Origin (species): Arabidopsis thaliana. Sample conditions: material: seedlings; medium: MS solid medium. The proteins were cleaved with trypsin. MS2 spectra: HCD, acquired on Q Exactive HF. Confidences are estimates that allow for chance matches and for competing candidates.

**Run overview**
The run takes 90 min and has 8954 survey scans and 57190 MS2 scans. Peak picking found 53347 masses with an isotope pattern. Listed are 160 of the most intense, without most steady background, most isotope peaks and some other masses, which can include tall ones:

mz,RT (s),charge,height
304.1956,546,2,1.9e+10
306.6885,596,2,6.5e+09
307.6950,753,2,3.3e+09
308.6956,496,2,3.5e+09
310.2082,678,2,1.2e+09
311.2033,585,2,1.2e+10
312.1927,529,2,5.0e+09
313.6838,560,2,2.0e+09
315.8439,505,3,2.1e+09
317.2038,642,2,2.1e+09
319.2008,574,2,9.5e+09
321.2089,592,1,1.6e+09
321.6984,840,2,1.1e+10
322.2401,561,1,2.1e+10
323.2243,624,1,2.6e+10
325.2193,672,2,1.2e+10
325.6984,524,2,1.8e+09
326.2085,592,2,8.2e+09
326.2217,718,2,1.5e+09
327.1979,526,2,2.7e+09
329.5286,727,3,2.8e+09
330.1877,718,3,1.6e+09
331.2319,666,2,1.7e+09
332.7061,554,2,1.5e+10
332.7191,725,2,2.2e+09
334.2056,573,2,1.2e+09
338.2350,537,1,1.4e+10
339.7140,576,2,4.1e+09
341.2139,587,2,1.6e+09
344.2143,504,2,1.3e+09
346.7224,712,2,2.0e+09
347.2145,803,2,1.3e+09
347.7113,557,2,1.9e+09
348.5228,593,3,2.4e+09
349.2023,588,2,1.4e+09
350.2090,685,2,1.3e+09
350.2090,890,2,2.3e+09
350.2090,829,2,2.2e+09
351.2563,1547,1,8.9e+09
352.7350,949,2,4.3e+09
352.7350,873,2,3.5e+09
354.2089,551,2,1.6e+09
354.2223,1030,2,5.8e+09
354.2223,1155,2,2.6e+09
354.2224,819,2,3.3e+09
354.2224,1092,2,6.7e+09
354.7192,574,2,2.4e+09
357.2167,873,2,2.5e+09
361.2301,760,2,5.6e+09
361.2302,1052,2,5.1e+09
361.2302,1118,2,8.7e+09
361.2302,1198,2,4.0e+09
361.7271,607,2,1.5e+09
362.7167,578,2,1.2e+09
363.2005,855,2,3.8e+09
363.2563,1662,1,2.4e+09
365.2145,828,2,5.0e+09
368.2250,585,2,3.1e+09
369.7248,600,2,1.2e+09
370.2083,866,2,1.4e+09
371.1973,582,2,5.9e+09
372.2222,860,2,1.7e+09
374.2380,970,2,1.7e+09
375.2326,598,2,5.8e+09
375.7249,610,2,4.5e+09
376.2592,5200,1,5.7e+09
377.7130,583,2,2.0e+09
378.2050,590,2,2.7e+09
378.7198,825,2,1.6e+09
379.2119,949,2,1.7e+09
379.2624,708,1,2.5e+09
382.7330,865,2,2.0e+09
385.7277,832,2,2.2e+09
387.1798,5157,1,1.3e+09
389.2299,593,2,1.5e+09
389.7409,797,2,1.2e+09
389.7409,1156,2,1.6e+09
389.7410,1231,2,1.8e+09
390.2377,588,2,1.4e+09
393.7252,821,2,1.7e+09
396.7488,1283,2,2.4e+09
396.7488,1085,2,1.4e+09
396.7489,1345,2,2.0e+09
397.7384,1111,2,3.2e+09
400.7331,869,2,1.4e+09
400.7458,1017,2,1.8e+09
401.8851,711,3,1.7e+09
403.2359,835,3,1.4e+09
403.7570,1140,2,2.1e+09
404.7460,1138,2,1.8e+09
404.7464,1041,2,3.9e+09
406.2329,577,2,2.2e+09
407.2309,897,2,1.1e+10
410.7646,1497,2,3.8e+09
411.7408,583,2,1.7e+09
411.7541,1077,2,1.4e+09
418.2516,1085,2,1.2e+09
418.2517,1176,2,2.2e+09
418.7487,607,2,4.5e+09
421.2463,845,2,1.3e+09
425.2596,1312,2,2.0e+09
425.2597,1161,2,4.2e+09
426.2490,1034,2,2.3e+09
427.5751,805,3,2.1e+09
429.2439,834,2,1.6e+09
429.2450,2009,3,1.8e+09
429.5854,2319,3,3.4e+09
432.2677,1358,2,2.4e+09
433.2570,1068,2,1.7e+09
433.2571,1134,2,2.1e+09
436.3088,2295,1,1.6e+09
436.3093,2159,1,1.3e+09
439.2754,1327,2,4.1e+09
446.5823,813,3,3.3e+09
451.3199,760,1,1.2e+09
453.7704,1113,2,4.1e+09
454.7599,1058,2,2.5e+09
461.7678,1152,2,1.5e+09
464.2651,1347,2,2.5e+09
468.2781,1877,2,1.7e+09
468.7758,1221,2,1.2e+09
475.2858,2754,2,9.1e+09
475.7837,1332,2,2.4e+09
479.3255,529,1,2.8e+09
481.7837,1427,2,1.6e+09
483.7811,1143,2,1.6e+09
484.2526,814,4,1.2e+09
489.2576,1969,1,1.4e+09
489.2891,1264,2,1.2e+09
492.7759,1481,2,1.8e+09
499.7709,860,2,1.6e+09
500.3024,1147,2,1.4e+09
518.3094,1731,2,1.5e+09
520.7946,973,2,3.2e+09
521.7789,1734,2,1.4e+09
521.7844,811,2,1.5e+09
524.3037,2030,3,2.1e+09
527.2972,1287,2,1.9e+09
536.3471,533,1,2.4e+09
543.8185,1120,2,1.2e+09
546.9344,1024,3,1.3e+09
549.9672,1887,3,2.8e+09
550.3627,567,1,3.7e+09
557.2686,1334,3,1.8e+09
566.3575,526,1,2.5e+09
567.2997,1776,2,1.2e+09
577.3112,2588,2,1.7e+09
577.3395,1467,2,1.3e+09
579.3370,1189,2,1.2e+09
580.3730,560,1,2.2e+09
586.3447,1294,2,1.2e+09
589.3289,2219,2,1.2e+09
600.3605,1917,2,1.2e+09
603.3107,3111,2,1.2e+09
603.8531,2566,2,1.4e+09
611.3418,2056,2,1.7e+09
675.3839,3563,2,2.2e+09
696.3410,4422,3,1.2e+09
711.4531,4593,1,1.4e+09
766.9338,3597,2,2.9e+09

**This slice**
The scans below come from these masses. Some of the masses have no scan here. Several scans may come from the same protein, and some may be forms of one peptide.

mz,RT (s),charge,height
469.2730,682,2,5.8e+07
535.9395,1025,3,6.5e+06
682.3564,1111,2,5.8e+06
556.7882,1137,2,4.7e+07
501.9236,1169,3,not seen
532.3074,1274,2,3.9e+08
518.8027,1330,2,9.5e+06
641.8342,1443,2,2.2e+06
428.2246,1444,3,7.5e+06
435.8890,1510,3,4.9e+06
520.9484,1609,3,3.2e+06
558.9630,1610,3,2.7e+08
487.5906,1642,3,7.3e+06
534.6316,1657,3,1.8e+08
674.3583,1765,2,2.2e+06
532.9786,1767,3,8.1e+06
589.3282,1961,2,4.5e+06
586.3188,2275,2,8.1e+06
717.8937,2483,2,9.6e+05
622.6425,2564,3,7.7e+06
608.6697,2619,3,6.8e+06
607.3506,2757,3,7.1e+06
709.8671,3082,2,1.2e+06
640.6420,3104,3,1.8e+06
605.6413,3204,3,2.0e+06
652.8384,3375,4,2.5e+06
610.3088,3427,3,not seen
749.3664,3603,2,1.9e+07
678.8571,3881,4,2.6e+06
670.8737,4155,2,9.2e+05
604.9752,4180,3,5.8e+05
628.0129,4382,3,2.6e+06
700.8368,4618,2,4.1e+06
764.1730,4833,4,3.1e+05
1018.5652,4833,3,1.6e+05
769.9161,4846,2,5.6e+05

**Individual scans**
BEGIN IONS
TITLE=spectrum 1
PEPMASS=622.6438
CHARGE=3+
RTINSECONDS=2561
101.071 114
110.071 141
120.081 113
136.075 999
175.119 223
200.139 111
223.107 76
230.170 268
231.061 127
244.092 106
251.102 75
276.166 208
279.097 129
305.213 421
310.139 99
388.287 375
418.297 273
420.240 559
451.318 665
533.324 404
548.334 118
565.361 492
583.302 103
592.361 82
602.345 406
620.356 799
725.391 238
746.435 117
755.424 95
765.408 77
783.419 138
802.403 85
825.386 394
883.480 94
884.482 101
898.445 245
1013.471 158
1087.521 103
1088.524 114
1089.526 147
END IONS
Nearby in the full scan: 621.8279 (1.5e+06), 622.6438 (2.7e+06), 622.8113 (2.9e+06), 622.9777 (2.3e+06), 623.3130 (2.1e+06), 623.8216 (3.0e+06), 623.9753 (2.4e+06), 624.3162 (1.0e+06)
Fragment ions: y1 (451.32); y2 (565.36); y3 (725.39); b1 (420.24); b2 (533.32); b3 (620.36); b4 (783.42); b5 (898.45); b6 (1013.47); y2-NH3 (548.33); b3-H2O (602.35); b4-H2O (765.41); a3 (592.36); a4 (755.42); int SY-CO (223.11); int DD (231.06); int DQ (244.09); int SY (251.10); int YD (279.10); immonium Q (101.07); immonium Y (136.08); whole tag (305.21)
Plausible peptides:
1. [+304.2071]-DLSYDDQC[+57.0215]NK[+304.2071] [99%]
Protein: Beta carbonic anhydrase 4 (BCA4, Q94CE4)

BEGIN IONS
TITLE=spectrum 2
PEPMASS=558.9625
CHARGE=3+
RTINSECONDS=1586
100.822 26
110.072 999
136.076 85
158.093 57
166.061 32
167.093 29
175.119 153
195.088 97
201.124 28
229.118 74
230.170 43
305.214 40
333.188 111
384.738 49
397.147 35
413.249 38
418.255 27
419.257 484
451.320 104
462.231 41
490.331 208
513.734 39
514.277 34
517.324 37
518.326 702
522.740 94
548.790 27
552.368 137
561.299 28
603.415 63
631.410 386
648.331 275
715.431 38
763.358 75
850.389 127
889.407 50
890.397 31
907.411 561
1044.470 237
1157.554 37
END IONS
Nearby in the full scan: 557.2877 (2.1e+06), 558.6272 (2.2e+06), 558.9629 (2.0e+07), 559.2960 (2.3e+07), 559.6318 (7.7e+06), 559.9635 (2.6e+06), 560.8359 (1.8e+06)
Fragment ions: y1 (175.12); y3 (333.19); y4 (462.23); y5 (561.30); y6 (648.33); y7 (763.36); y8 (850.39); y9 (907.41); y10 (1044.47); y10 2+ (522.74); y11 (1157.55); b1 (419.26); b2 (518.33); b3 (631.41); b4 2+ (384.74); b5 2+ (413.25); b7 2+ (514.28); y1-NH3 (158.09); y9-H2O (889.41); y10-H2O 2+ (513.73); b8-H2O 2+ (548.79); a2 (490.33); a3 (603.42); int HG-CO (167.09); int HG (195.09); int VE-CO (201.12); int VE (229.12); int HGSD (397.15); immonium H (110.07); whole tag (305.21)
Plausible peptides:
1. [+304.2071]-NVIHGSDSVESAR [99%]
Protein: Nucleoside diphosphate kinase 1 (NDK1, P39207)

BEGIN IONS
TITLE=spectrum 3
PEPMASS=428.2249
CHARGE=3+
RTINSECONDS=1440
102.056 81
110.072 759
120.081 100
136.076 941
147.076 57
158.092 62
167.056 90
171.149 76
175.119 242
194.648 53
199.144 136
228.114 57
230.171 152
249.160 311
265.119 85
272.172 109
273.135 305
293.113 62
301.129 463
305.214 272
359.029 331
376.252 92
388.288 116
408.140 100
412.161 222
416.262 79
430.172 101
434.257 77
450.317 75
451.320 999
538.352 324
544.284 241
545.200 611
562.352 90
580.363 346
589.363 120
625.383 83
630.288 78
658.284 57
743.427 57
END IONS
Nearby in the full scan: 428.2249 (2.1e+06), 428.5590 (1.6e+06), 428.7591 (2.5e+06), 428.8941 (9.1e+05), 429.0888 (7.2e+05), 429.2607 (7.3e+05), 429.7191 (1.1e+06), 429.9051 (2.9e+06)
Fragment ions: y1 (451.32); y2 (538.35); y3 (625.38); b2 (301.13); b3 (430.17); b4 (545.20); b5 (658.28); b3-H2O (412.16); a2 (273.14); a5 (630.29); int YE-CO (265.12); int YE (293.11); int YED (408.14); immonium E (102.06); immonium H (110.07); immonium Y (136.08); whole tag (305.21)
Plausible peptides:
1. HYEDLSSK[+304.2071] [99%]
Protein: Nucleoside diphosphate kinase 1 (NDK1, P39207)

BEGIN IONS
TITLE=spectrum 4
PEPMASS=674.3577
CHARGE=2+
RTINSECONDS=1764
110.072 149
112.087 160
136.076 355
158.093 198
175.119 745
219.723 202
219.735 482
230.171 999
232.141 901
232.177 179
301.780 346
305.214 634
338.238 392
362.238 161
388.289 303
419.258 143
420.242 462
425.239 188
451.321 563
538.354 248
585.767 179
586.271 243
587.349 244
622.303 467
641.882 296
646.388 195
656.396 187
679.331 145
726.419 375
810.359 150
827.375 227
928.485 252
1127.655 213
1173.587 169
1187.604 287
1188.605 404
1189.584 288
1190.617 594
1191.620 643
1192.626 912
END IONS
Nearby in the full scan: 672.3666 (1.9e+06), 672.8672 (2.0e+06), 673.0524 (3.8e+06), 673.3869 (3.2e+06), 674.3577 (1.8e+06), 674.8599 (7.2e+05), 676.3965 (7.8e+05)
Fragment ions: y1 (451.32); y2 (538.35); y4 (726.42); y6 (928.49); b1 (420.24); b3 (622.30); b4 (679.33); b5 (810.36); whole tag (305.21)
Plausible peptides:
1. [+304.2071]-DSDGMSK[+304.2071] [65%]
Protein: hypothetical protein (AT9943_LOCUS2847, A0A7G2DZ50), if the peptide is right

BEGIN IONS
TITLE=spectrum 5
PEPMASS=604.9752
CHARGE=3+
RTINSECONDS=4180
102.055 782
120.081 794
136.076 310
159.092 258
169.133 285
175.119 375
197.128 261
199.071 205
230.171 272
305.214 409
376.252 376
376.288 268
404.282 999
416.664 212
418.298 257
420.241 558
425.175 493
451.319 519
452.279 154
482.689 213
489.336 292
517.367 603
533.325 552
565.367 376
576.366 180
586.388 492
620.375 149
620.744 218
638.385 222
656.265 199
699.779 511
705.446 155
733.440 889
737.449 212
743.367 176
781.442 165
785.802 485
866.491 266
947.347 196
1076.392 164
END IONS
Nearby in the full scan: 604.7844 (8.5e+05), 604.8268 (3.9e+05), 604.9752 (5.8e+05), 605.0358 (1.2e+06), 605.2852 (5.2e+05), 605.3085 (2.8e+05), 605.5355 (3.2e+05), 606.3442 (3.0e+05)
Fragment ions: y1 (175.12); b1 (376.25); b2 (489.34); b3 (620.38); y7-CH4SO (743.37); immonium E (102.06); whole tag (305.21)
Plausible peptides:
1. [+304.2071]-AIMEGSLGM[+15.9949]DLEAR [85%]
Protein: Aldehyde dehydrogenase family 3 member F1 (ALDH3F1, Q70E96)

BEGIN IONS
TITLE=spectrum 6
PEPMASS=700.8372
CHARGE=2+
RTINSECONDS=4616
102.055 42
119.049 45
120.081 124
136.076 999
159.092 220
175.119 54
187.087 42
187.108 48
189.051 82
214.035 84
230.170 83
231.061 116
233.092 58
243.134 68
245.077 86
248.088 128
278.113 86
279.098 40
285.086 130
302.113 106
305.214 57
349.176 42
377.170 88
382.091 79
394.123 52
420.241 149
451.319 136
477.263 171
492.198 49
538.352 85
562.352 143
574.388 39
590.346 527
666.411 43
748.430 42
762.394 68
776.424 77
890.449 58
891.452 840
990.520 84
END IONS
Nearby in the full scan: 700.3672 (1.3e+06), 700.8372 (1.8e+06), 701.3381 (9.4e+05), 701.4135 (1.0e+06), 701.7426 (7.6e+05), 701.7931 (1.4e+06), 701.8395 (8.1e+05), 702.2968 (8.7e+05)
Fragment ions: y2 (248.09); b1 (420.24); b2 (477.26); b3 (590.35); b4 (776.42); b5 (891.45); b6 (990.52); y2-NH3 (231.06); y3-NH3 (394.12); a3 (562.35); a4 (748.43); int YN (278.11); int WD (302.11); immonium Y (136.08); immonium W (159.09); whole tag (305.21)
Plausible peptides:
1. [+304.2071]-DGLWDVYND [99%]
Protein: Acetyl-CoA acetyltransferase 2 (ACCT2, Q8S4Y1) (or a close relative)

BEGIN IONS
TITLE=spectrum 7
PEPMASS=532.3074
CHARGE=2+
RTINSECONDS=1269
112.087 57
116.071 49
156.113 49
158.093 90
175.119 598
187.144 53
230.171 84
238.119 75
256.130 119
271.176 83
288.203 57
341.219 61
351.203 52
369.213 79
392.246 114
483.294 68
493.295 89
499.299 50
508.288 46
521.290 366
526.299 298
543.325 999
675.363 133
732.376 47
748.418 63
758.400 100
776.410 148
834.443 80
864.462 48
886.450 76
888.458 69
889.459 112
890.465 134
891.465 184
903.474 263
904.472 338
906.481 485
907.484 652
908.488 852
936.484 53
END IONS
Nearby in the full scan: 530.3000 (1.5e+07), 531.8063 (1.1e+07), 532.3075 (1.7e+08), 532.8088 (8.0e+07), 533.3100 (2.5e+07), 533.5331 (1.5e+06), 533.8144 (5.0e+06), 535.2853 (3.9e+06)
Fragment ions: y1 (175.12); y2 (288.20); y5 (543.33); b1 (392.25); b2 (521.29); b4 (675.36); b5 (776.41); y1-NH3 (158.09); y2-NH3 (271.18); y5-NH3 (526.30); b5-H2O (758.40); a2 (493.30); a5 (748.42); int PGT-H2O (238.12); int PGT (256.13); int PGTI (369.21); immonium R-NH3 (112.09)
Plausible peptides:
1. [+304.2071]-SEPGTIR [99%]
Protein: Nucleoside diphosphate kinase 1 (NDK1, P39207) (or a close relative)

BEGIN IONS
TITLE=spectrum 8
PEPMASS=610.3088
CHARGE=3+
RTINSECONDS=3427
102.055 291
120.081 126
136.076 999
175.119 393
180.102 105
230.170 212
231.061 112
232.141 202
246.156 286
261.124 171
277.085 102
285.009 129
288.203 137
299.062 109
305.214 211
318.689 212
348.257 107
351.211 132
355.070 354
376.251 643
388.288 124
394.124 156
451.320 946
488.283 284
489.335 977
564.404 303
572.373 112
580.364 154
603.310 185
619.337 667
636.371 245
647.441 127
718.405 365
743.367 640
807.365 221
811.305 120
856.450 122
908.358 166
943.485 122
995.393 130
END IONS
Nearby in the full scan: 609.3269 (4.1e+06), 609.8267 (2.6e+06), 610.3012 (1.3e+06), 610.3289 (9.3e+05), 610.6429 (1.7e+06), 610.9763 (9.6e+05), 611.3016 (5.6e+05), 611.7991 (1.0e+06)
Against scan 5, this peptide measures about 16.00 Da heavier. Recurring here: that scan's b1, b2 and y1. Shifted by that mass: scan 5's b3 to 636.37.
Fragment ions: y1 (175.12); y2 (246.16); y4 (488.28); y5 (603.31); y7 (807.37); b1 (376.25); b2 (489.34); b3 (636.37); y7-CH4SO (743.37); y8-CH4SO (856.45); y9-CH4SO (943.49); b3-CH4SO (572.37); a1 (348.26); immonium E (102.06); whole tag (305.21)
Plausible peptides:
1. [+304.2071]-AIM[+15.9949]EGSLGM[+15.9949]DLEAR [99%]
Protein: Aldehyde dehydrogenase family 3 member F1 (ALDH3F1, Q70E96)

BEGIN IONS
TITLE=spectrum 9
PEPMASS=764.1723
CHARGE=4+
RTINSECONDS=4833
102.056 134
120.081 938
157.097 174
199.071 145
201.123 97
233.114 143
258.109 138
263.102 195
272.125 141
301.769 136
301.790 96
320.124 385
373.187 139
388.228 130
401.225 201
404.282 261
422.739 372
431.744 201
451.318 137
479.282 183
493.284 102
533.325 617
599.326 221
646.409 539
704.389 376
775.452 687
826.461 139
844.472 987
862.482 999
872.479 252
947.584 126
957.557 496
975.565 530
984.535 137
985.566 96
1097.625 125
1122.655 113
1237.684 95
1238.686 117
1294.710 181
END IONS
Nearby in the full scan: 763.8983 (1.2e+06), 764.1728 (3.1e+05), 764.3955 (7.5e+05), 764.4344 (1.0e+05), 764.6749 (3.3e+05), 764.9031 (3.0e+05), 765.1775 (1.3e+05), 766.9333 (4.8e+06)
Fragment ions: y6 (599.33); y8 (826.46); y10 (984.54); y11 (1097.63); b4 (704.39); b6 (872.48); b7 (985.57); immonium E (102.06); immonium F (120.08)
Plausible peptides:
1. [+304.2071]-ANVDPALVQEVVFGNVLSANLGQAPAR [90%]
Protein: Acetyl-CoA acetyltransferase 2 (ACCT2, Q8S4Y1)

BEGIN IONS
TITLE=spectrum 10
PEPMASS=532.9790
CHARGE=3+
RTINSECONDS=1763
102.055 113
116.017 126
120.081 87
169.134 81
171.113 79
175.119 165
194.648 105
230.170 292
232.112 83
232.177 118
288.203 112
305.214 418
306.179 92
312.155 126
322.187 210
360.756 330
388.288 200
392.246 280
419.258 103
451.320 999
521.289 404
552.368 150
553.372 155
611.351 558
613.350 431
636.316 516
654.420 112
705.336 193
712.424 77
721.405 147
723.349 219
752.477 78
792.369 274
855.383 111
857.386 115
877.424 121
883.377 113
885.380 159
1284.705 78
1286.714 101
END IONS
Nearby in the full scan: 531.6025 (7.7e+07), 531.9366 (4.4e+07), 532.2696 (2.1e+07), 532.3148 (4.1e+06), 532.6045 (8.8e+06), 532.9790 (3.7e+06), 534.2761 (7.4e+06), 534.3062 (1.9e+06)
Fragment ions: none
Plausible peptides: none found

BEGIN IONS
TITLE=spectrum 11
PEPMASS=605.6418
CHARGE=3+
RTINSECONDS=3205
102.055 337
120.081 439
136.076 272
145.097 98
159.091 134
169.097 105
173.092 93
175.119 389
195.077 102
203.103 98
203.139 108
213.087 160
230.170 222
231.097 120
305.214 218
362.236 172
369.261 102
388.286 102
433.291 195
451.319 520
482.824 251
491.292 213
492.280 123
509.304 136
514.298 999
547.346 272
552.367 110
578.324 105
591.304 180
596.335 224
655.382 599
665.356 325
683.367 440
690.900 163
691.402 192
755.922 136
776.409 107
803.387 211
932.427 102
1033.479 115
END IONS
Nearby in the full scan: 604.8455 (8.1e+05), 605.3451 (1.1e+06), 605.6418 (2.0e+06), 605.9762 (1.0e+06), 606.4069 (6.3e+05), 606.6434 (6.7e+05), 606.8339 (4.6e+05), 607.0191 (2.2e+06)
Fragment ions: y1 (175.12); y4 (514.30); y7 (803.39); y8 (932.43); y9 (1033.48); b1 (362.24); b2 (509.30); b3 (596.34); b4 (683.37); b2-H2O (491.29); b3-H2O (578.32); b4-H2O (665.36); int TE-CO (203.10); int DP (213.09); int TE (231.10); immonium E (102.06); immonium F (120.08); whole tag (305.21)
Plausible peptides:
1. [+304.2071]-GFSSVTESSDPIER [99%]
Protein: C2 NT-type domain-containing protein (AN1_LOCUS25481, A0A654GA76)

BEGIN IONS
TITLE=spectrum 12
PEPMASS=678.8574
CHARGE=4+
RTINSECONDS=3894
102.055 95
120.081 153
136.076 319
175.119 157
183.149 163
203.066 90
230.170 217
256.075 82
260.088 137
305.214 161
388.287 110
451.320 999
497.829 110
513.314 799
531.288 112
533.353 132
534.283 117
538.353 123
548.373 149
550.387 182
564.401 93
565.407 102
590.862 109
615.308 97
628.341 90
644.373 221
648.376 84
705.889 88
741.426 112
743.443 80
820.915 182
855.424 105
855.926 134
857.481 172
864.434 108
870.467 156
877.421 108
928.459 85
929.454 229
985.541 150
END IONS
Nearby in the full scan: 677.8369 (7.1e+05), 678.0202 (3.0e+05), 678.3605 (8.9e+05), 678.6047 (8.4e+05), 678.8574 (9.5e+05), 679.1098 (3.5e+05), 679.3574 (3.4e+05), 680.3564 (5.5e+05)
Fragment ions: y1 (175.12); y4 (513.31); y5 (628.34); y6 (741.43); y7 (870.47); b4 2+ (497.83); b5 2+ (533.35); b6 2+ (590.86); b7 2+ (648.38); b8 2+ (705.89); b10 2+ (820.92); b11 2+ (864.43); b11-H2O 2+ (855.42); b11-NH3 2+ (855.93); immonium E (102.06); whole tag (305.21)
Plausible peptides:
1. [+304.2071]-K[+304.2071]GSLADDDDDSLEIDPQLR with an M+2 precursor [99%]
Protein: hypothetical protein (AT9943_LOCUS2847, A0A7G2DZ50)

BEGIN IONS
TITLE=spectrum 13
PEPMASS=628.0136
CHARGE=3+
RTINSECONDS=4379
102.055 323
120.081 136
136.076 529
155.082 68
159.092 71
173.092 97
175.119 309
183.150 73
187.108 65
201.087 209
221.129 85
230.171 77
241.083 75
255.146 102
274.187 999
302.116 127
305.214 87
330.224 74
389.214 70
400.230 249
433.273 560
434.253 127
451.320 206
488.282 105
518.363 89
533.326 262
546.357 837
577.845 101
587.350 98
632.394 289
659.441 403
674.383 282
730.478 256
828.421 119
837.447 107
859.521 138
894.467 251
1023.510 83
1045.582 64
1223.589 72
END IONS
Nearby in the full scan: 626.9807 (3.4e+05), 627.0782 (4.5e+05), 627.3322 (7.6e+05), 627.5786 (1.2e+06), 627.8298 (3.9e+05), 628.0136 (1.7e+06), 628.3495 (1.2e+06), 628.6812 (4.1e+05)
Fragment ions: y1 (175.12); y2 (274.19); y3 (389.21); y4 (488.28); y5 (587.35); y6 (674.38); y7 (837.45); y8 (894.47); y9 (1023.51); y11 (1223.59); b1 (433.27); b2 (546.36); b3 (659.44); b4 (730.48); b5 (859.52); b7 (1045.58); a2 (518.36); int AE-CO (173.09); int SV (187.11); int AE (201.09); immonium E (102.06); immonium Y (136.08); whole tag (305.21)
Plausible peptides:
1. [+304.2071]-QLIAEEGYSVVDVR [99%]
Protein: Rhodanese-like domain-containing protein 9, chloroplastic (STR9, O48529)

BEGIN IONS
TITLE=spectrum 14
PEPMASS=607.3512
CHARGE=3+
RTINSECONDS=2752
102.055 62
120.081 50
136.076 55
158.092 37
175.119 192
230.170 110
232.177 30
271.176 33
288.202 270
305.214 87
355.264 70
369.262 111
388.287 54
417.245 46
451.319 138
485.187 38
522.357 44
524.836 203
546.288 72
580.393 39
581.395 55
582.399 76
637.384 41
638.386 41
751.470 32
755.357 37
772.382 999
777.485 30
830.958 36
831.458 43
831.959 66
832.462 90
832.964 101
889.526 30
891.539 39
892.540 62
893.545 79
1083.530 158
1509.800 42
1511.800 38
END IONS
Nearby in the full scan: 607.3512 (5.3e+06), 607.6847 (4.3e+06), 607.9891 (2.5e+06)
Fragment ions: y1 (175.12); y2 (288.20); y3 (417.25); y4 (546.29); y6 (772.38); y9 (1083.53); b1 2+ (369.26); b4 2+ (524.84); y1-NH3 (158.09); y2-NH3 (271.18); y6-NH3 (755.36); int PEEE (485.19); immonium E (102.06); whole tag (305.21)
Plausible peptides:
1. [+304.2071]-K[+304.2071]PVDPEEELR [99%]
Protein: Dynamin-2B (DRP2B, Q9LQ55)

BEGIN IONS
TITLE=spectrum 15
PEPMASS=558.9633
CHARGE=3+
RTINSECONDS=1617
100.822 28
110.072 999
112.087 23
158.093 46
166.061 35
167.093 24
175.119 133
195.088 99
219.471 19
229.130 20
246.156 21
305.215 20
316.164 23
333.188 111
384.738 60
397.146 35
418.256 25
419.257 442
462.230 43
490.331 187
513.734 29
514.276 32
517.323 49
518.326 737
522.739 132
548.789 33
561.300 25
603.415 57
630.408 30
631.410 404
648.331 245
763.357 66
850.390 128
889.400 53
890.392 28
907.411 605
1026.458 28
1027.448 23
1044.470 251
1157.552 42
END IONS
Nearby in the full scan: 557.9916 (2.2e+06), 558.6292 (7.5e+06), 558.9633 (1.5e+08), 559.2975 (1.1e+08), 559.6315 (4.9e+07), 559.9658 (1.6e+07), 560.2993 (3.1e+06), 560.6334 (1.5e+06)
The same precursor as scan 2. The peaks in common include that scan's y5, y6, y7, y8, y9, y10, y10 2+ and y11.
Fragment ions: y1 (175.12); y2 (246.16); y3 (333.19); y4 (462.23); y5 (561.30); y6 (648.33); y7 (763.36); y8 (850.39); y9 (907.41); y10 (1044.47); y10 2+ (522.74); y11 (1157.55); b1 (419.26); b2 (518.33); b3 (631.41); b4 2+ (384.74); b7 2+ (514.28); y1-NH3 (158.09); y2-NH3 (229.13); y3-NH3 (316.16); y9-H2O (889.40); y9-NH3 (890.39); y10-H2O (1026.46); y10-NH3 (1027.45); y10-H2O 2+ (513.73); b8-H2O 2+ (548.79); a2 (490.33); a3 (603.42); int HG-CO (167.09); int HG (195.09); int HGSD (397.15); immonium H (110.07); immonium R-NH3 (112.09); whole tag (305.22)
Plausible peptides:
1. [+304.2071]-NVIHGSDSVESAR [99%]
Protein: Nucleoside diphosphate kinase 1 (NDK1, P39207)

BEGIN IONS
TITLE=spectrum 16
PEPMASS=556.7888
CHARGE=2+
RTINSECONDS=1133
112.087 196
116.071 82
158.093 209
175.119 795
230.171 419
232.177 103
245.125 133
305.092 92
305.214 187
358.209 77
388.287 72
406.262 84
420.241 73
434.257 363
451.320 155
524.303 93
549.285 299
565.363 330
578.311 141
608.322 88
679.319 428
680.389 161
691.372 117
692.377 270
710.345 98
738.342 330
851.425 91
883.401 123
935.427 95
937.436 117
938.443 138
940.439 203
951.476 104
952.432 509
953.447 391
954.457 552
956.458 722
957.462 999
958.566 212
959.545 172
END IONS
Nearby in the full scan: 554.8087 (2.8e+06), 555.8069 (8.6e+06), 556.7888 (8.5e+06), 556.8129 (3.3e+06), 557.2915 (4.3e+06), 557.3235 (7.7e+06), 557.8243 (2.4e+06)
Fragment ions: y1 (175.12); y6 (679.32); b1 (434.26); b3 (578.31); b4 (738.34); b5 (851.43); y1-NH3 (158.09); y2-NH3 (245.13); y3-NH3 (358.21); a1 (406.26); a4 (710.35); int SGC[+57.0215] (305.09); immonium R-NH3 (112.09); whole tag (305.21)
Plausible peptides:
1. [+304.2071]-ESGC[+57.0215]LSR [98%]
Protein: Aldehyde dehydrogenase family 3 member F1 (ALDH3F1, Q70E96)

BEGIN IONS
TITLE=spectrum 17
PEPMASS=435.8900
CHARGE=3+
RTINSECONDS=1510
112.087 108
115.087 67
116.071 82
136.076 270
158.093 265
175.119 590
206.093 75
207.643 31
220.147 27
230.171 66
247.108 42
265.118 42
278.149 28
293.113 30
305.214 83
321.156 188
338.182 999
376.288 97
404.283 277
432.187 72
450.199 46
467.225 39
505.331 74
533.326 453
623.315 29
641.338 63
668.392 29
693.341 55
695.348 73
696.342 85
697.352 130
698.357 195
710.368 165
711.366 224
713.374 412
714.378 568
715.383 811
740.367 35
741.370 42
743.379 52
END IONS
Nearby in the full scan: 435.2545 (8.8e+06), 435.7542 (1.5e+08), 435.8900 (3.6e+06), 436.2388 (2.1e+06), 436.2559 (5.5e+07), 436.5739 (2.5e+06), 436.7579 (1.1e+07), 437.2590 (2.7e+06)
Fragment ions: y1 (175.12); y1-NH3 (158.09); immonium R-NH3 (112.09); whole tag (305.21)
Plausible peptides:
1. [+304.2071]-HNDMESLR [55%]
Protein: Long chain base biosynthesis protein 1 (LCB1, Q94IB8), if the peptide is right

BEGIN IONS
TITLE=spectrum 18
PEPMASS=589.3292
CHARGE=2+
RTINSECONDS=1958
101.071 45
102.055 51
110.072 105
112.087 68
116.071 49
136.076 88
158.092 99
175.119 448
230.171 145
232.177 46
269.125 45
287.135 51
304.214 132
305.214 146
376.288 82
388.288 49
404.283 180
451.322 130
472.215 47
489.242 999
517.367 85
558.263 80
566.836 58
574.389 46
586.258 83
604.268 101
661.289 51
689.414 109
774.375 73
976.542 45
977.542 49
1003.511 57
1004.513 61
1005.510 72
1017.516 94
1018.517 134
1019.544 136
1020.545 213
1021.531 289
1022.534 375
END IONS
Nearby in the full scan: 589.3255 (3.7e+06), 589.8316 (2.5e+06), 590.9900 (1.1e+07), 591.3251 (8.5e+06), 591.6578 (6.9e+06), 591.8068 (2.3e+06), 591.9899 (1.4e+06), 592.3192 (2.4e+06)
Fragment ions: y1 (175.12); y4 (489.24); y5 (604.27); y6 (661.29); y7 (774.38); b1 (404.28); b2 (517.37); b3 (574.39); b4 (689.41); y1-NH3 (158.09); y2-NH3 (287.14); y4-NH3 (472.22); y5-H2O (586.26); a1 (376.29); immonium Q (101.07); immonium E (102.06); immonium R-NH3 (112.09); whole tag (305.21)
Plausible peptides:
1. [+304.2071]-VLGN[+0.9840]GQER [99%]
Protein: Fe2OG dioxygenase domain-containing protein (At1g35190, A0A654EG28)

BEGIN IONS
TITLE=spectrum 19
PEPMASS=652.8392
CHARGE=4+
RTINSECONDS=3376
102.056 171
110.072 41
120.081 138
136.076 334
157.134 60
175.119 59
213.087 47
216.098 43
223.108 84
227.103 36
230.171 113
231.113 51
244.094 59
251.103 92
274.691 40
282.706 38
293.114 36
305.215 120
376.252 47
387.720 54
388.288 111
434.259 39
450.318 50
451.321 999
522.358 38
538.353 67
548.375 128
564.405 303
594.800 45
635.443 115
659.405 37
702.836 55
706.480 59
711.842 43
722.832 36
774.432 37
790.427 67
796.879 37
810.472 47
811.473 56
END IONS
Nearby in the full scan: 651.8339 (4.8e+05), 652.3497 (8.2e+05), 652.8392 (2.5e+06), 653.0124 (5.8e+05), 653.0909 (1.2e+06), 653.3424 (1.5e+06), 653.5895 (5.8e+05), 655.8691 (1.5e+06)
Fragment ions: y1 (451.32); y2 (564.41); y2 2+ (282.71); y3 (635.44); y4 (706.48); b12-H2O 2+ (796.88); int SY-CO (223.11); int PE (227.10); int SY (251.10); int YE (293.11); int PEK[+304.2071] (659.41); int PEK[+304.2071]D (774.43); immonium E (102.06); immonium Y (136.08); whole tag (305.22)
Plausible peptides:
1. TSPEK[+304.2071]DEMATESYEAAIK[+304.2071] [60%]
Protein: Beta carbonic anhydrase 4 (BCA4, Q94CE4), if the peptide is right

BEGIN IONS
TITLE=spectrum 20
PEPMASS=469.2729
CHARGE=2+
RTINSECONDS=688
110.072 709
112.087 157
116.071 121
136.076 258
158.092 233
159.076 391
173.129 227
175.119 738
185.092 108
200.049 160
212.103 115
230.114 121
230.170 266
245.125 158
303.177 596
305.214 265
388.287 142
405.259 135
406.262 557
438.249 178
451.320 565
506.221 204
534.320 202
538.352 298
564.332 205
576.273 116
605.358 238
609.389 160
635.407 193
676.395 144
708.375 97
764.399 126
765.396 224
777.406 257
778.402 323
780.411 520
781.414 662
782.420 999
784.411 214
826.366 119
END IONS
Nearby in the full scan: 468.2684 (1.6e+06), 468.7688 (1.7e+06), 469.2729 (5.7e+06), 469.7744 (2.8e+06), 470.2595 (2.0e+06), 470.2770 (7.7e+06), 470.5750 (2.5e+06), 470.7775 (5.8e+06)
Fragment ions: y1 (175.12); b3 (534.32); b4 (605.36); b5 (676.40); y1-NH3 (158.09); y2-NH3 (245.13); immonium R-NH3 (112.09); whole tag (305.21)
Plausible peptides:
1. [+304.2071]-SAAAASR [90%]
Protein: Rhodanese-like domain-containing protein 9, chloroplastic (STR9, O48529)

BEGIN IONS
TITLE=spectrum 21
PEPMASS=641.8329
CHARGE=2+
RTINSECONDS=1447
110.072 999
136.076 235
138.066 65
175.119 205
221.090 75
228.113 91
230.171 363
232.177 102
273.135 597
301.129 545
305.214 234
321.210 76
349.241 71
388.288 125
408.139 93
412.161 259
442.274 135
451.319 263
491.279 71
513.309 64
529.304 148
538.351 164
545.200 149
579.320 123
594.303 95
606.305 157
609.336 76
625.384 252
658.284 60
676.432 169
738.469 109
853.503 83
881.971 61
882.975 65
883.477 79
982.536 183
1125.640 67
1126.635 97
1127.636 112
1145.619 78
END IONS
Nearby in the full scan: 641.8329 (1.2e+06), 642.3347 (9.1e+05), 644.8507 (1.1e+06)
Same neutral mass as scan 3, at another charge and at about the same time. Shared peaks include scan 3's b2, b4, b5, y1, y2 and y3.
Fragment ions: y1 (451.32); y2 (538.35); y3 (625.38); y4 (738.47); y5 (853.50); y6 (982.54); b2 (301.13); b4 (545.20); b5 (658.28); b3-H2O (412.16); a2 (273.14); int YED (408.14); immonium H (110.07); immonium Y (136.08); whole tag (305.21)
Plausible peptides:
1. HYEDLSSK[+304.2071] [99%]
Protein: Nucleoside diphosphate kinase 1 (NDK1, P39207)

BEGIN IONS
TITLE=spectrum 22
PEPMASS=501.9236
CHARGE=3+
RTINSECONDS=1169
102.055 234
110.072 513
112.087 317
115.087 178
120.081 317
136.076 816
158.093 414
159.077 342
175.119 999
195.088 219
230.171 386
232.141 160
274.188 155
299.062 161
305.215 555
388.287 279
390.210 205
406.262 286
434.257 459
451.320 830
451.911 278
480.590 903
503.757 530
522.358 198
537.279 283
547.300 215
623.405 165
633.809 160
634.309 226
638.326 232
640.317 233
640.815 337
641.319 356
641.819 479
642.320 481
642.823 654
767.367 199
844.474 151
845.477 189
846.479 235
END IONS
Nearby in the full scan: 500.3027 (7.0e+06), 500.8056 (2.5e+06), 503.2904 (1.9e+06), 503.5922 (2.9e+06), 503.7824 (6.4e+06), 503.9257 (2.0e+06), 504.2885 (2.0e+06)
Fragment ions: y1 (175.12); y2 (232.14); y4 (390.21); y5 (537.28); y6 (638.33); y7 (767.37); b1 (434.26); y1-NH3 (158.09); a1 (406.26); precursor-CH4SO 3+ (480.59); immonium E (102.06); immonium R-NH3 (112.09); immonium F (120.08); whole tag (305.22)
Plausible peptides:
1. [+304.2071]-EM[+15.9949]RETFASGR [99%]
Protein: Aldehyde dehydrogenase family 3 member F1 (ALDH3F1, Q70E96)

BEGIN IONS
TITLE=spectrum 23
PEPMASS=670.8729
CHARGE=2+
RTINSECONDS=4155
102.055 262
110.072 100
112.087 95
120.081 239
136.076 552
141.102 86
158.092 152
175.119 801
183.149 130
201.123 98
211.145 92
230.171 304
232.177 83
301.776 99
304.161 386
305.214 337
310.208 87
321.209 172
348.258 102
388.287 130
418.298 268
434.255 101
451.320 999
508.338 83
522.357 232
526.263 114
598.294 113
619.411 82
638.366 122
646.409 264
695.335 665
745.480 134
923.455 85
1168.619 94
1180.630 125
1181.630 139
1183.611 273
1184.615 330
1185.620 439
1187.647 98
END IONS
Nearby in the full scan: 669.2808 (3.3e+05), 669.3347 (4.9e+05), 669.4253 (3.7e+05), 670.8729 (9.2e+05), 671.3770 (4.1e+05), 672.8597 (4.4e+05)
Fragment ions: y1 (175.12); y2 (304.16); y5 (695.34); y7 (923.46); b1 (418.30); b3 (646.41); b4 (745.48); y1-NH3 (158.09); immonium E (102.06); immonium R-NH3 (112.09); immonium Y (136.08); whole tag (305.21)
Plausible peptides:
1. [+304.2071]-ILDVYEER [75%]
Protein: Glutathione S-transferase F13 (GSTF13, Q9LZI9), if the peptide is right

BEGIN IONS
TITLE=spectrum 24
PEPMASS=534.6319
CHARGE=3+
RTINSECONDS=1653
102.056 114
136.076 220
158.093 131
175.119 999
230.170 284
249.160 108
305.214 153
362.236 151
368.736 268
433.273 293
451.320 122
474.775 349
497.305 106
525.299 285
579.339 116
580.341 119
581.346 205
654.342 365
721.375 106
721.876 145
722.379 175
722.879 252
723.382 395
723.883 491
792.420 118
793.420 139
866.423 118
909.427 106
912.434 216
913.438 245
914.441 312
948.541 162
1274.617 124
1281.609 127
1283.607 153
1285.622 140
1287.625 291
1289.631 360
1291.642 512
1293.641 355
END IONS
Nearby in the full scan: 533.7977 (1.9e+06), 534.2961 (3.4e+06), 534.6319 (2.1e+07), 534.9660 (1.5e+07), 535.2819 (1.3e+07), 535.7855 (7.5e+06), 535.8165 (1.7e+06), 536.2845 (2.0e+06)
Fragment ions: y1 (175.12); y3 2+ (368.74); y5 (948.54); y5 2+ (474.78); b1 (362.24); b2 (525.30); b3 (654.34); b5 (866.42); y1-NH3 (158.09); a2 (497.31); immonium E (102.06); immonium Y (136.08); whole tag (305.21)
Plausible peptides:
1. [+304.2071]-GYEPDK[+304.2071]ER [99%]
Protein: Ornithine transcarbamylase, chloroplastic (OTC, O50039)

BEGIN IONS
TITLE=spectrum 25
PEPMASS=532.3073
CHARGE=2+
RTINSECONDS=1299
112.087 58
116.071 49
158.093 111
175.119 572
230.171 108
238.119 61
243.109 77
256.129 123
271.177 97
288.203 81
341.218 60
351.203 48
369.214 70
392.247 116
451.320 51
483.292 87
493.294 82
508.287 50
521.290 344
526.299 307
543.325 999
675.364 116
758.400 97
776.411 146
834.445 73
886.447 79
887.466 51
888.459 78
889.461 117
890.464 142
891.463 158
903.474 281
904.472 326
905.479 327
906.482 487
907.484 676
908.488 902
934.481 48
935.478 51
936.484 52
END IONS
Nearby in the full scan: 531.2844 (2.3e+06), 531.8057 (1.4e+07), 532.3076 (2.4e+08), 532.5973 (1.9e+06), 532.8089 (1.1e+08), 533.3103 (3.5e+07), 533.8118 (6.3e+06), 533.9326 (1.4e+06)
Same precursor as scan 7. Recurring here: scan 7's b1, b2, b4, b5, y1, y2 and y5.
Fragment ions: y1 (175.12); y2 (288.20); y5 (543.33); b1 (392.25); b2 (521.29); b4 (675.36); b5 (776.41); y1-NH3 (158.09); y2-NH3 (271.18); y5-NH3 (526.30); b5-H2O (758.40); a2 (493.29); int PGT-H2O (238.12); int PGT (256.13); int PGTI (369.21); immonium R-NH3 (112.09)
Plausible peptides:
1. [+304.2071]-SEPGTIR [99%]
Protein: Nucleoside diphosphate kinase 1 (NDK1, P39207) (or a close relative)

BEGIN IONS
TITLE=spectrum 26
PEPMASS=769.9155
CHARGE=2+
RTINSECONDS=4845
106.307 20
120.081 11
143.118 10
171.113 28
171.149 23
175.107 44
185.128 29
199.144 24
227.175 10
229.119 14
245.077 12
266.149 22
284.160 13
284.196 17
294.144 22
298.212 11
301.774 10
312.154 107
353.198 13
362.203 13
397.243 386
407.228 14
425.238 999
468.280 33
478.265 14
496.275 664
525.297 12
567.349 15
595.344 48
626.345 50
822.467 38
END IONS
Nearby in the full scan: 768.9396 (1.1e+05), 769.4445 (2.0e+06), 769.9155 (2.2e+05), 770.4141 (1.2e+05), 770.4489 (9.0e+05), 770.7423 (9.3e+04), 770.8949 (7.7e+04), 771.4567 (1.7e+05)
Fragment ions: b2 (525.30); b3 (626.35); b5 (822.47); y2-H2O (229.12)
Plausible peptides:
1. [+304.2071]-GYTPVLDELLD [60%]
Protein: Fe2OG dioxygenase domain-containing protein (At1g35190, A0A654EG28), if the peptide is right

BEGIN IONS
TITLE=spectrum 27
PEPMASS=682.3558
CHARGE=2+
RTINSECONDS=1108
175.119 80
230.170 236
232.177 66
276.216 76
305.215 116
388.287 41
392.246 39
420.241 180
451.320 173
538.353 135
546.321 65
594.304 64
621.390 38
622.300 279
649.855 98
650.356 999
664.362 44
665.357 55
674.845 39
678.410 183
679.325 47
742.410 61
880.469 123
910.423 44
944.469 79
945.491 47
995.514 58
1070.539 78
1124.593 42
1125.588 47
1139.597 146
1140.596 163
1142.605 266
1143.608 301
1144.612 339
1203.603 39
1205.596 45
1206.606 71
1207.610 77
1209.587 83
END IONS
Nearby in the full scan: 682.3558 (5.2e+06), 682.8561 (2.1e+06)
Fragment ions: y1 (451.32); y2 (538.35); y4 (742.41); y6 (944.47); b1 (420.24); b3 (622.30); b4 (679.33); y3-CH4SO (621.39); y4-CH4SO (678.41); y6-CH4SO (880.47); a1 (392.25); a3 (594.30); precursor-CH4SO 2+ (650.36); whole tag (305.22)
Plausible peptides:
1. [+304.2071]-DSDGM[+15.9949]SK[+304.2071] [85%]
Protein: hypothetical protein (AT9943_LOCUS2847, A0A7G2DZ50)

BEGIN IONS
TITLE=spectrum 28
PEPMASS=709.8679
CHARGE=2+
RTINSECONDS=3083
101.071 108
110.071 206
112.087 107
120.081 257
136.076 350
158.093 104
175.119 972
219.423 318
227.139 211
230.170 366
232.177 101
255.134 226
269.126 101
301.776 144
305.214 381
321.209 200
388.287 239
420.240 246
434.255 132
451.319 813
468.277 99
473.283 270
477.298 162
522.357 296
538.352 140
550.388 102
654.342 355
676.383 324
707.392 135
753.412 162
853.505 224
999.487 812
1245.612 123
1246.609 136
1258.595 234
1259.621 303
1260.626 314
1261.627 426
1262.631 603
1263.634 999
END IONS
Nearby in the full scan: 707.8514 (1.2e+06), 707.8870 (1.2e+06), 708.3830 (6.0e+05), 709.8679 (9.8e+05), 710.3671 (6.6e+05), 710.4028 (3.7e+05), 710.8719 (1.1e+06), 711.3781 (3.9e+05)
Fragment ions: y1 (175.12); y8 (999.49); b1 (420.24); b3 (654.34); b4 (753.41); y1-NH3 (158.09); immonium Q (101.07); immonium R-NH3 (112.09); immonium F (120.08); immonium Y (136.08); whole tag (305.21)
Plausible peptides:
1. [+304.2071]-DYAVQSFER [98%]
Protein: Acetyl-CoA acetyltransferase 2 (ACCT2, Q8S4Y1)

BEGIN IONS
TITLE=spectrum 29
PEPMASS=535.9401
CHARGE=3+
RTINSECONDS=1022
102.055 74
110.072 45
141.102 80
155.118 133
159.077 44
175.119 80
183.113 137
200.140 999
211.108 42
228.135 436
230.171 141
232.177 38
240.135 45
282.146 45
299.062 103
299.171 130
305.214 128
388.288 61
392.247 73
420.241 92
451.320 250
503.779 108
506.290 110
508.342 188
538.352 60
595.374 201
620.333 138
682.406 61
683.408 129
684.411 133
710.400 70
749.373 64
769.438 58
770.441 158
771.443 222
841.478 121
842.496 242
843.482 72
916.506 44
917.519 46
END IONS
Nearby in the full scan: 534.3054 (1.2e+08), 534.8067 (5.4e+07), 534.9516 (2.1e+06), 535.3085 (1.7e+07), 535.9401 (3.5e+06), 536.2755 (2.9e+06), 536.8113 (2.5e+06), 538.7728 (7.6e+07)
Fragment ions: y1 (451.32); y2 (538.35); y3 (595.37); y4 (710.40); b1 (392.25); b2 (506.29); b3 (620.33); b4 (749.37); immonium E (102.06); whole tag (305.21)
Plausible peptides:
1. [+304.2071]-SNNEM[+15.9949]DGSK[+304.2071] [99%]
Protein: Trifunctional UDP-glucose 4,6-dehydratase/UDP-4-keto-6-deoxy-D-glucose 3,5-epimerase/UDP-4-keto-L-rhamnose-reductase RHM2 (RHM2, Q9LPG6)

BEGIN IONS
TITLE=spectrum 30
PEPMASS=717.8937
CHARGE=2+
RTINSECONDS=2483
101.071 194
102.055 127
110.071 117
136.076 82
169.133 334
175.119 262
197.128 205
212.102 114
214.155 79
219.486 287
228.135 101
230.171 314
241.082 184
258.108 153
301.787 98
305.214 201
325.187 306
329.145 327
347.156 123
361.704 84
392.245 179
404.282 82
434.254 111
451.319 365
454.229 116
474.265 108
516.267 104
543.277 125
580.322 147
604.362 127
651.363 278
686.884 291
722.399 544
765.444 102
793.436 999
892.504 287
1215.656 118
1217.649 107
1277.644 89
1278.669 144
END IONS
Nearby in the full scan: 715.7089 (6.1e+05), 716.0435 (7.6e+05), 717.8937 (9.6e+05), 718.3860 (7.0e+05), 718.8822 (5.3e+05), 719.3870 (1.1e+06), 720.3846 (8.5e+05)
Fragment ions: y3 (347.16); y5 (543.28); b1 (392.25); b3 (580.32); b4 (651.36); b5 (722.40); b6 (793.44); b7 (892.50); y3-H2O (329.15); a6 (765.44); int PVQ (325.19); int PVQE (454.23); immonium Q (101.07); immonium E (102.06); whole tag (305.21)
Plausible peptides:
1. [+304.2071]-SSTAAAVPVQEA [90%]
Protein: PTI1-like tyrosine-protein kinase 3 (PTI13, B9DFG5)

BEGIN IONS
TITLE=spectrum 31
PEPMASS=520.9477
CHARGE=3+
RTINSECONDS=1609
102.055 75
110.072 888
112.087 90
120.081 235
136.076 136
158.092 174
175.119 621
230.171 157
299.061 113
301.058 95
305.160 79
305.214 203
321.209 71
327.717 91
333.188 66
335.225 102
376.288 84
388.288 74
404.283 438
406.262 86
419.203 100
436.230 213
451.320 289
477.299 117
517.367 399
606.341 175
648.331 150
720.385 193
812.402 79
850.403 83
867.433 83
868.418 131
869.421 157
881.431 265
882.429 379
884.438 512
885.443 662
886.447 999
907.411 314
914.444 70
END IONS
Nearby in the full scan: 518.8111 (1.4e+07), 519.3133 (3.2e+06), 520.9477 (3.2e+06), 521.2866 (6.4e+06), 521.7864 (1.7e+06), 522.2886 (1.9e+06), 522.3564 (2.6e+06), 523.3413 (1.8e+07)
Compared with scan 2, this peptide measures about 114.04 Da lighter. The two peak together, so the shorter may have broken off the longer in the ion source. The peaks in common include scan 2's y1, y3, y6 and y9. Shifted by that mass, divided by the ion's charge: that scan's b2 to 404.28 (b1 here), b3 to 517.37 (b2 here), b4 2+ to 327.72 (b3 2+ here).
Fragment ions: y1 (175.12); y3 (333.19); y6 (648.33); y9 (907.41); b1 (404.28); b2 (517.37); b3 2+ (327.72); y1-NH3 (158.09); a1 (376.29); immonium E (102.06); immonium H (110.07); immonium R-NH3 (112.09); whole tag (305.21)
Plausible peptides:
1. [+304.2071]-VIHGSDSVESAR [99%]
Protein: Nucleoside diphosphate kinase 1 (NDK1, P39207)

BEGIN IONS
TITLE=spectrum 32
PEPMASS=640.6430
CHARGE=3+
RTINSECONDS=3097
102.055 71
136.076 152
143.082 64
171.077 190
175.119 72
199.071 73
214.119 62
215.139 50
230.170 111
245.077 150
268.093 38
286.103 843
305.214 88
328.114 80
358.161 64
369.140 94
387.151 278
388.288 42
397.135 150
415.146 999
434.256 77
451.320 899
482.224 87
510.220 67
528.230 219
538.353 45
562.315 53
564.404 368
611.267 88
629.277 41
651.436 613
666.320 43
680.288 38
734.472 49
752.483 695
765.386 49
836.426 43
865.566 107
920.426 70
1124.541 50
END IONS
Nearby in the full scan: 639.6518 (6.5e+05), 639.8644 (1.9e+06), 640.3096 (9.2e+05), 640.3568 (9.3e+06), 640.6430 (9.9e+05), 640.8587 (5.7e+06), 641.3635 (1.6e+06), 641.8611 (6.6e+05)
Fragment ions: y1 (175.12); y5 (666.32); y6 (765.39); y7 (836.43); b1 (434.26); b2 (562.32); b5 (920.43); immonium E (102.06); immonium Y (136.08); whole tag (305.21)
Plausible peptides:
1. [+304.2071]-EQQDDYAVQSFER with an M+1 precursor [90%]
Protein: Acetyl-CoA acetyltransferase 2 (ACCT2, Q8S4Y1)

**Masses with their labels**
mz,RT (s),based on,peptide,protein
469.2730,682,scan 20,[+304.2071]-SAAAASR,STR9
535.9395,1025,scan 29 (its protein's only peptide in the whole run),[+304.2071]-SNNEM[+15.9949]DGSK[+304.2071],RHM2 (rests on one peptide)
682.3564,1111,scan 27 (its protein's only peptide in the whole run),[+304.2071]-DSDGM[+15.9949]SK[+304.2071],hypothetical protein (A0A7G2DZ50) (rests on one peptide)
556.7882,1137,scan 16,[+304.2071]-ESGC[+57.0215]LSR,ALDH3F1
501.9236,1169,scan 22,[+304.2071]-EM[+15.9949]RETFASGR,ALDH3F1
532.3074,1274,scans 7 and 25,[+304.2071]-SEPGTIR,NDK1 (or a close relative)
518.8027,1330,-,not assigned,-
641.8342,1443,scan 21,HYEDLSSK[+304.2071],NDK1
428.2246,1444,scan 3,HYEDLSSK[+304.2071],NDK1
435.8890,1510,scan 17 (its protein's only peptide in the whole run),[+304.2071]-HNDMESLR (uncertain),"LCB1, if the peptide is right (rests on one peptide)"
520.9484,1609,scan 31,[+304.2071]-VIHGSDSVESAR,NDK1
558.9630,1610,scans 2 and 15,[+304.2071]-NVIHGSDSVESAR,NDK1
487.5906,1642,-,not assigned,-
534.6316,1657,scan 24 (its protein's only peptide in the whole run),[+304.2071]-GYEPDK[+304.2071]ER,OTC (rests on one peptide)
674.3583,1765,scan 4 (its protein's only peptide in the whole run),[+304.2071]-DSDGMSK[+304.2071] (uncertain),"hypothetical protein (A0A7G2DZ50), if the peptide is right (rests on one peptide)"
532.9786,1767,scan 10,not assigned,-
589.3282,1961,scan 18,[+304.2071]-VLGN[+0.9840]GQER,Fe2OG dioxygenase domain-containing protein (A0A654EG28)
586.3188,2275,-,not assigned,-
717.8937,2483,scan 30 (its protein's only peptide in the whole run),[+304.2071]-SSTAAAVPVQEA,PTI13 (rests on one peptide)
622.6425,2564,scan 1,[+304.2071]-DLSYDDQC[+57.0215]NK[+304.2071],BCA4
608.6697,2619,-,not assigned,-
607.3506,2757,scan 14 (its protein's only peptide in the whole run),[+304.2071]-K[+304.2071]PVDPEEELR,DRP2B (rests on one peptide)
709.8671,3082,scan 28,[+304.2071]-DYAVQSFER,ACCT2
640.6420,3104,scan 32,[+304.2071]-EQQDDYAVQSFER with an M+1 precursor,ACCT2
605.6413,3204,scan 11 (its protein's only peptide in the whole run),[+304.2071]-GFSSVTESSDPIER,C2 NT-type domain-containing protein (A0A654GA76) (rests on one peptide)
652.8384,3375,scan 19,TSPEK[+304.2071]DEMATESYEAAIK[+304.2071] (uncertain),"BCA4, if the peptide is right"
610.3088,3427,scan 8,[+304.2071]-AIM[+15.9949]EGSLGM[+15.9949]DLEAR,ALDH3F1
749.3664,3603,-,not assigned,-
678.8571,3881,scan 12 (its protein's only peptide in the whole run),[+304.2071]-K[+304.2071]GSLADDDDDSLEIDPQLR with an M+2 precursor,hypothetical protein (A0A7G2DZ50) (rests on one peptide)
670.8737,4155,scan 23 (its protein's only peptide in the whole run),[+304.2071]-ILDVYEER (uncertain),"GSTF13, if the peptide is right (rests on one peptide)"
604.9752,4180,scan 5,[+304.2071]-AIMEGSLGM[+15.9949]DLEAR,ALDH3F1
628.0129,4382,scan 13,[+304.2071]-QLIAEEGYSVVDVR,STR9
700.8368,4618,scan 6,[+304.2071]-DGLWDVYND,ACCT2 (or a close relative)
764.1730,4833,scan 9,[+304.2071]-ANVDPALVQEVVFGNVLSANLGQAPAR,ACCT2
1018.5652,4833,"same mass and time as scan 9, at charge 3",[+304.2071]-ANVDPALVQEVVFGNVLSANLGQAPAR,ACCT2
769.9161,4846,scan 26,[+304.2071]-GYTPVLDELLD (uncertain),"Fe2OG dioxygenase domain-containing protein (A0A654EG28), if the peptide is right"

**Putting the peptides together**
- Scans 2, 3, 7, 15, 21, 25 and 31: 4 peptides of Nucleoside diphosphate kinase 1 (NDK1, P39207). These scans cover residues 48-55, 96-102 and 112-124 of its 149 residues. 1 of the peptides could also come from a close relative.
- Scans 5, 8, 16 and 22: 3 peptides of Aldehyde dehydrogenase family 3 member F1 (ALDH3F1, Q70E96). These scans cover residues 14-23, 286-292 and 439-452 of its 484 residues.
- Scans 6, 9, 28 and 32: 4 peptides of Acetyl-CoA acetyltransferase 2 (ACCT2, Q8S4Y1). These scans cover residues 50-76, 155-163 and 182-194 of its 403 residues. 1 of the peptides could also come from a close relative.
- Scans 12 and 27: 2 peptides of hypothetical protein (AT9943_LOCUS2847, A0A7G2DZ50). These scans cover residues 34-40 and 50-68 of its 481 residues. Scan 4 may belong here too.
- Scans 13 and 20: 2 peptides of Rhodanese-like domain-containing protein 9, chloroplastic (STR9, O48529). These scans cover residues 59-72 and 151-157 of its 234 residues.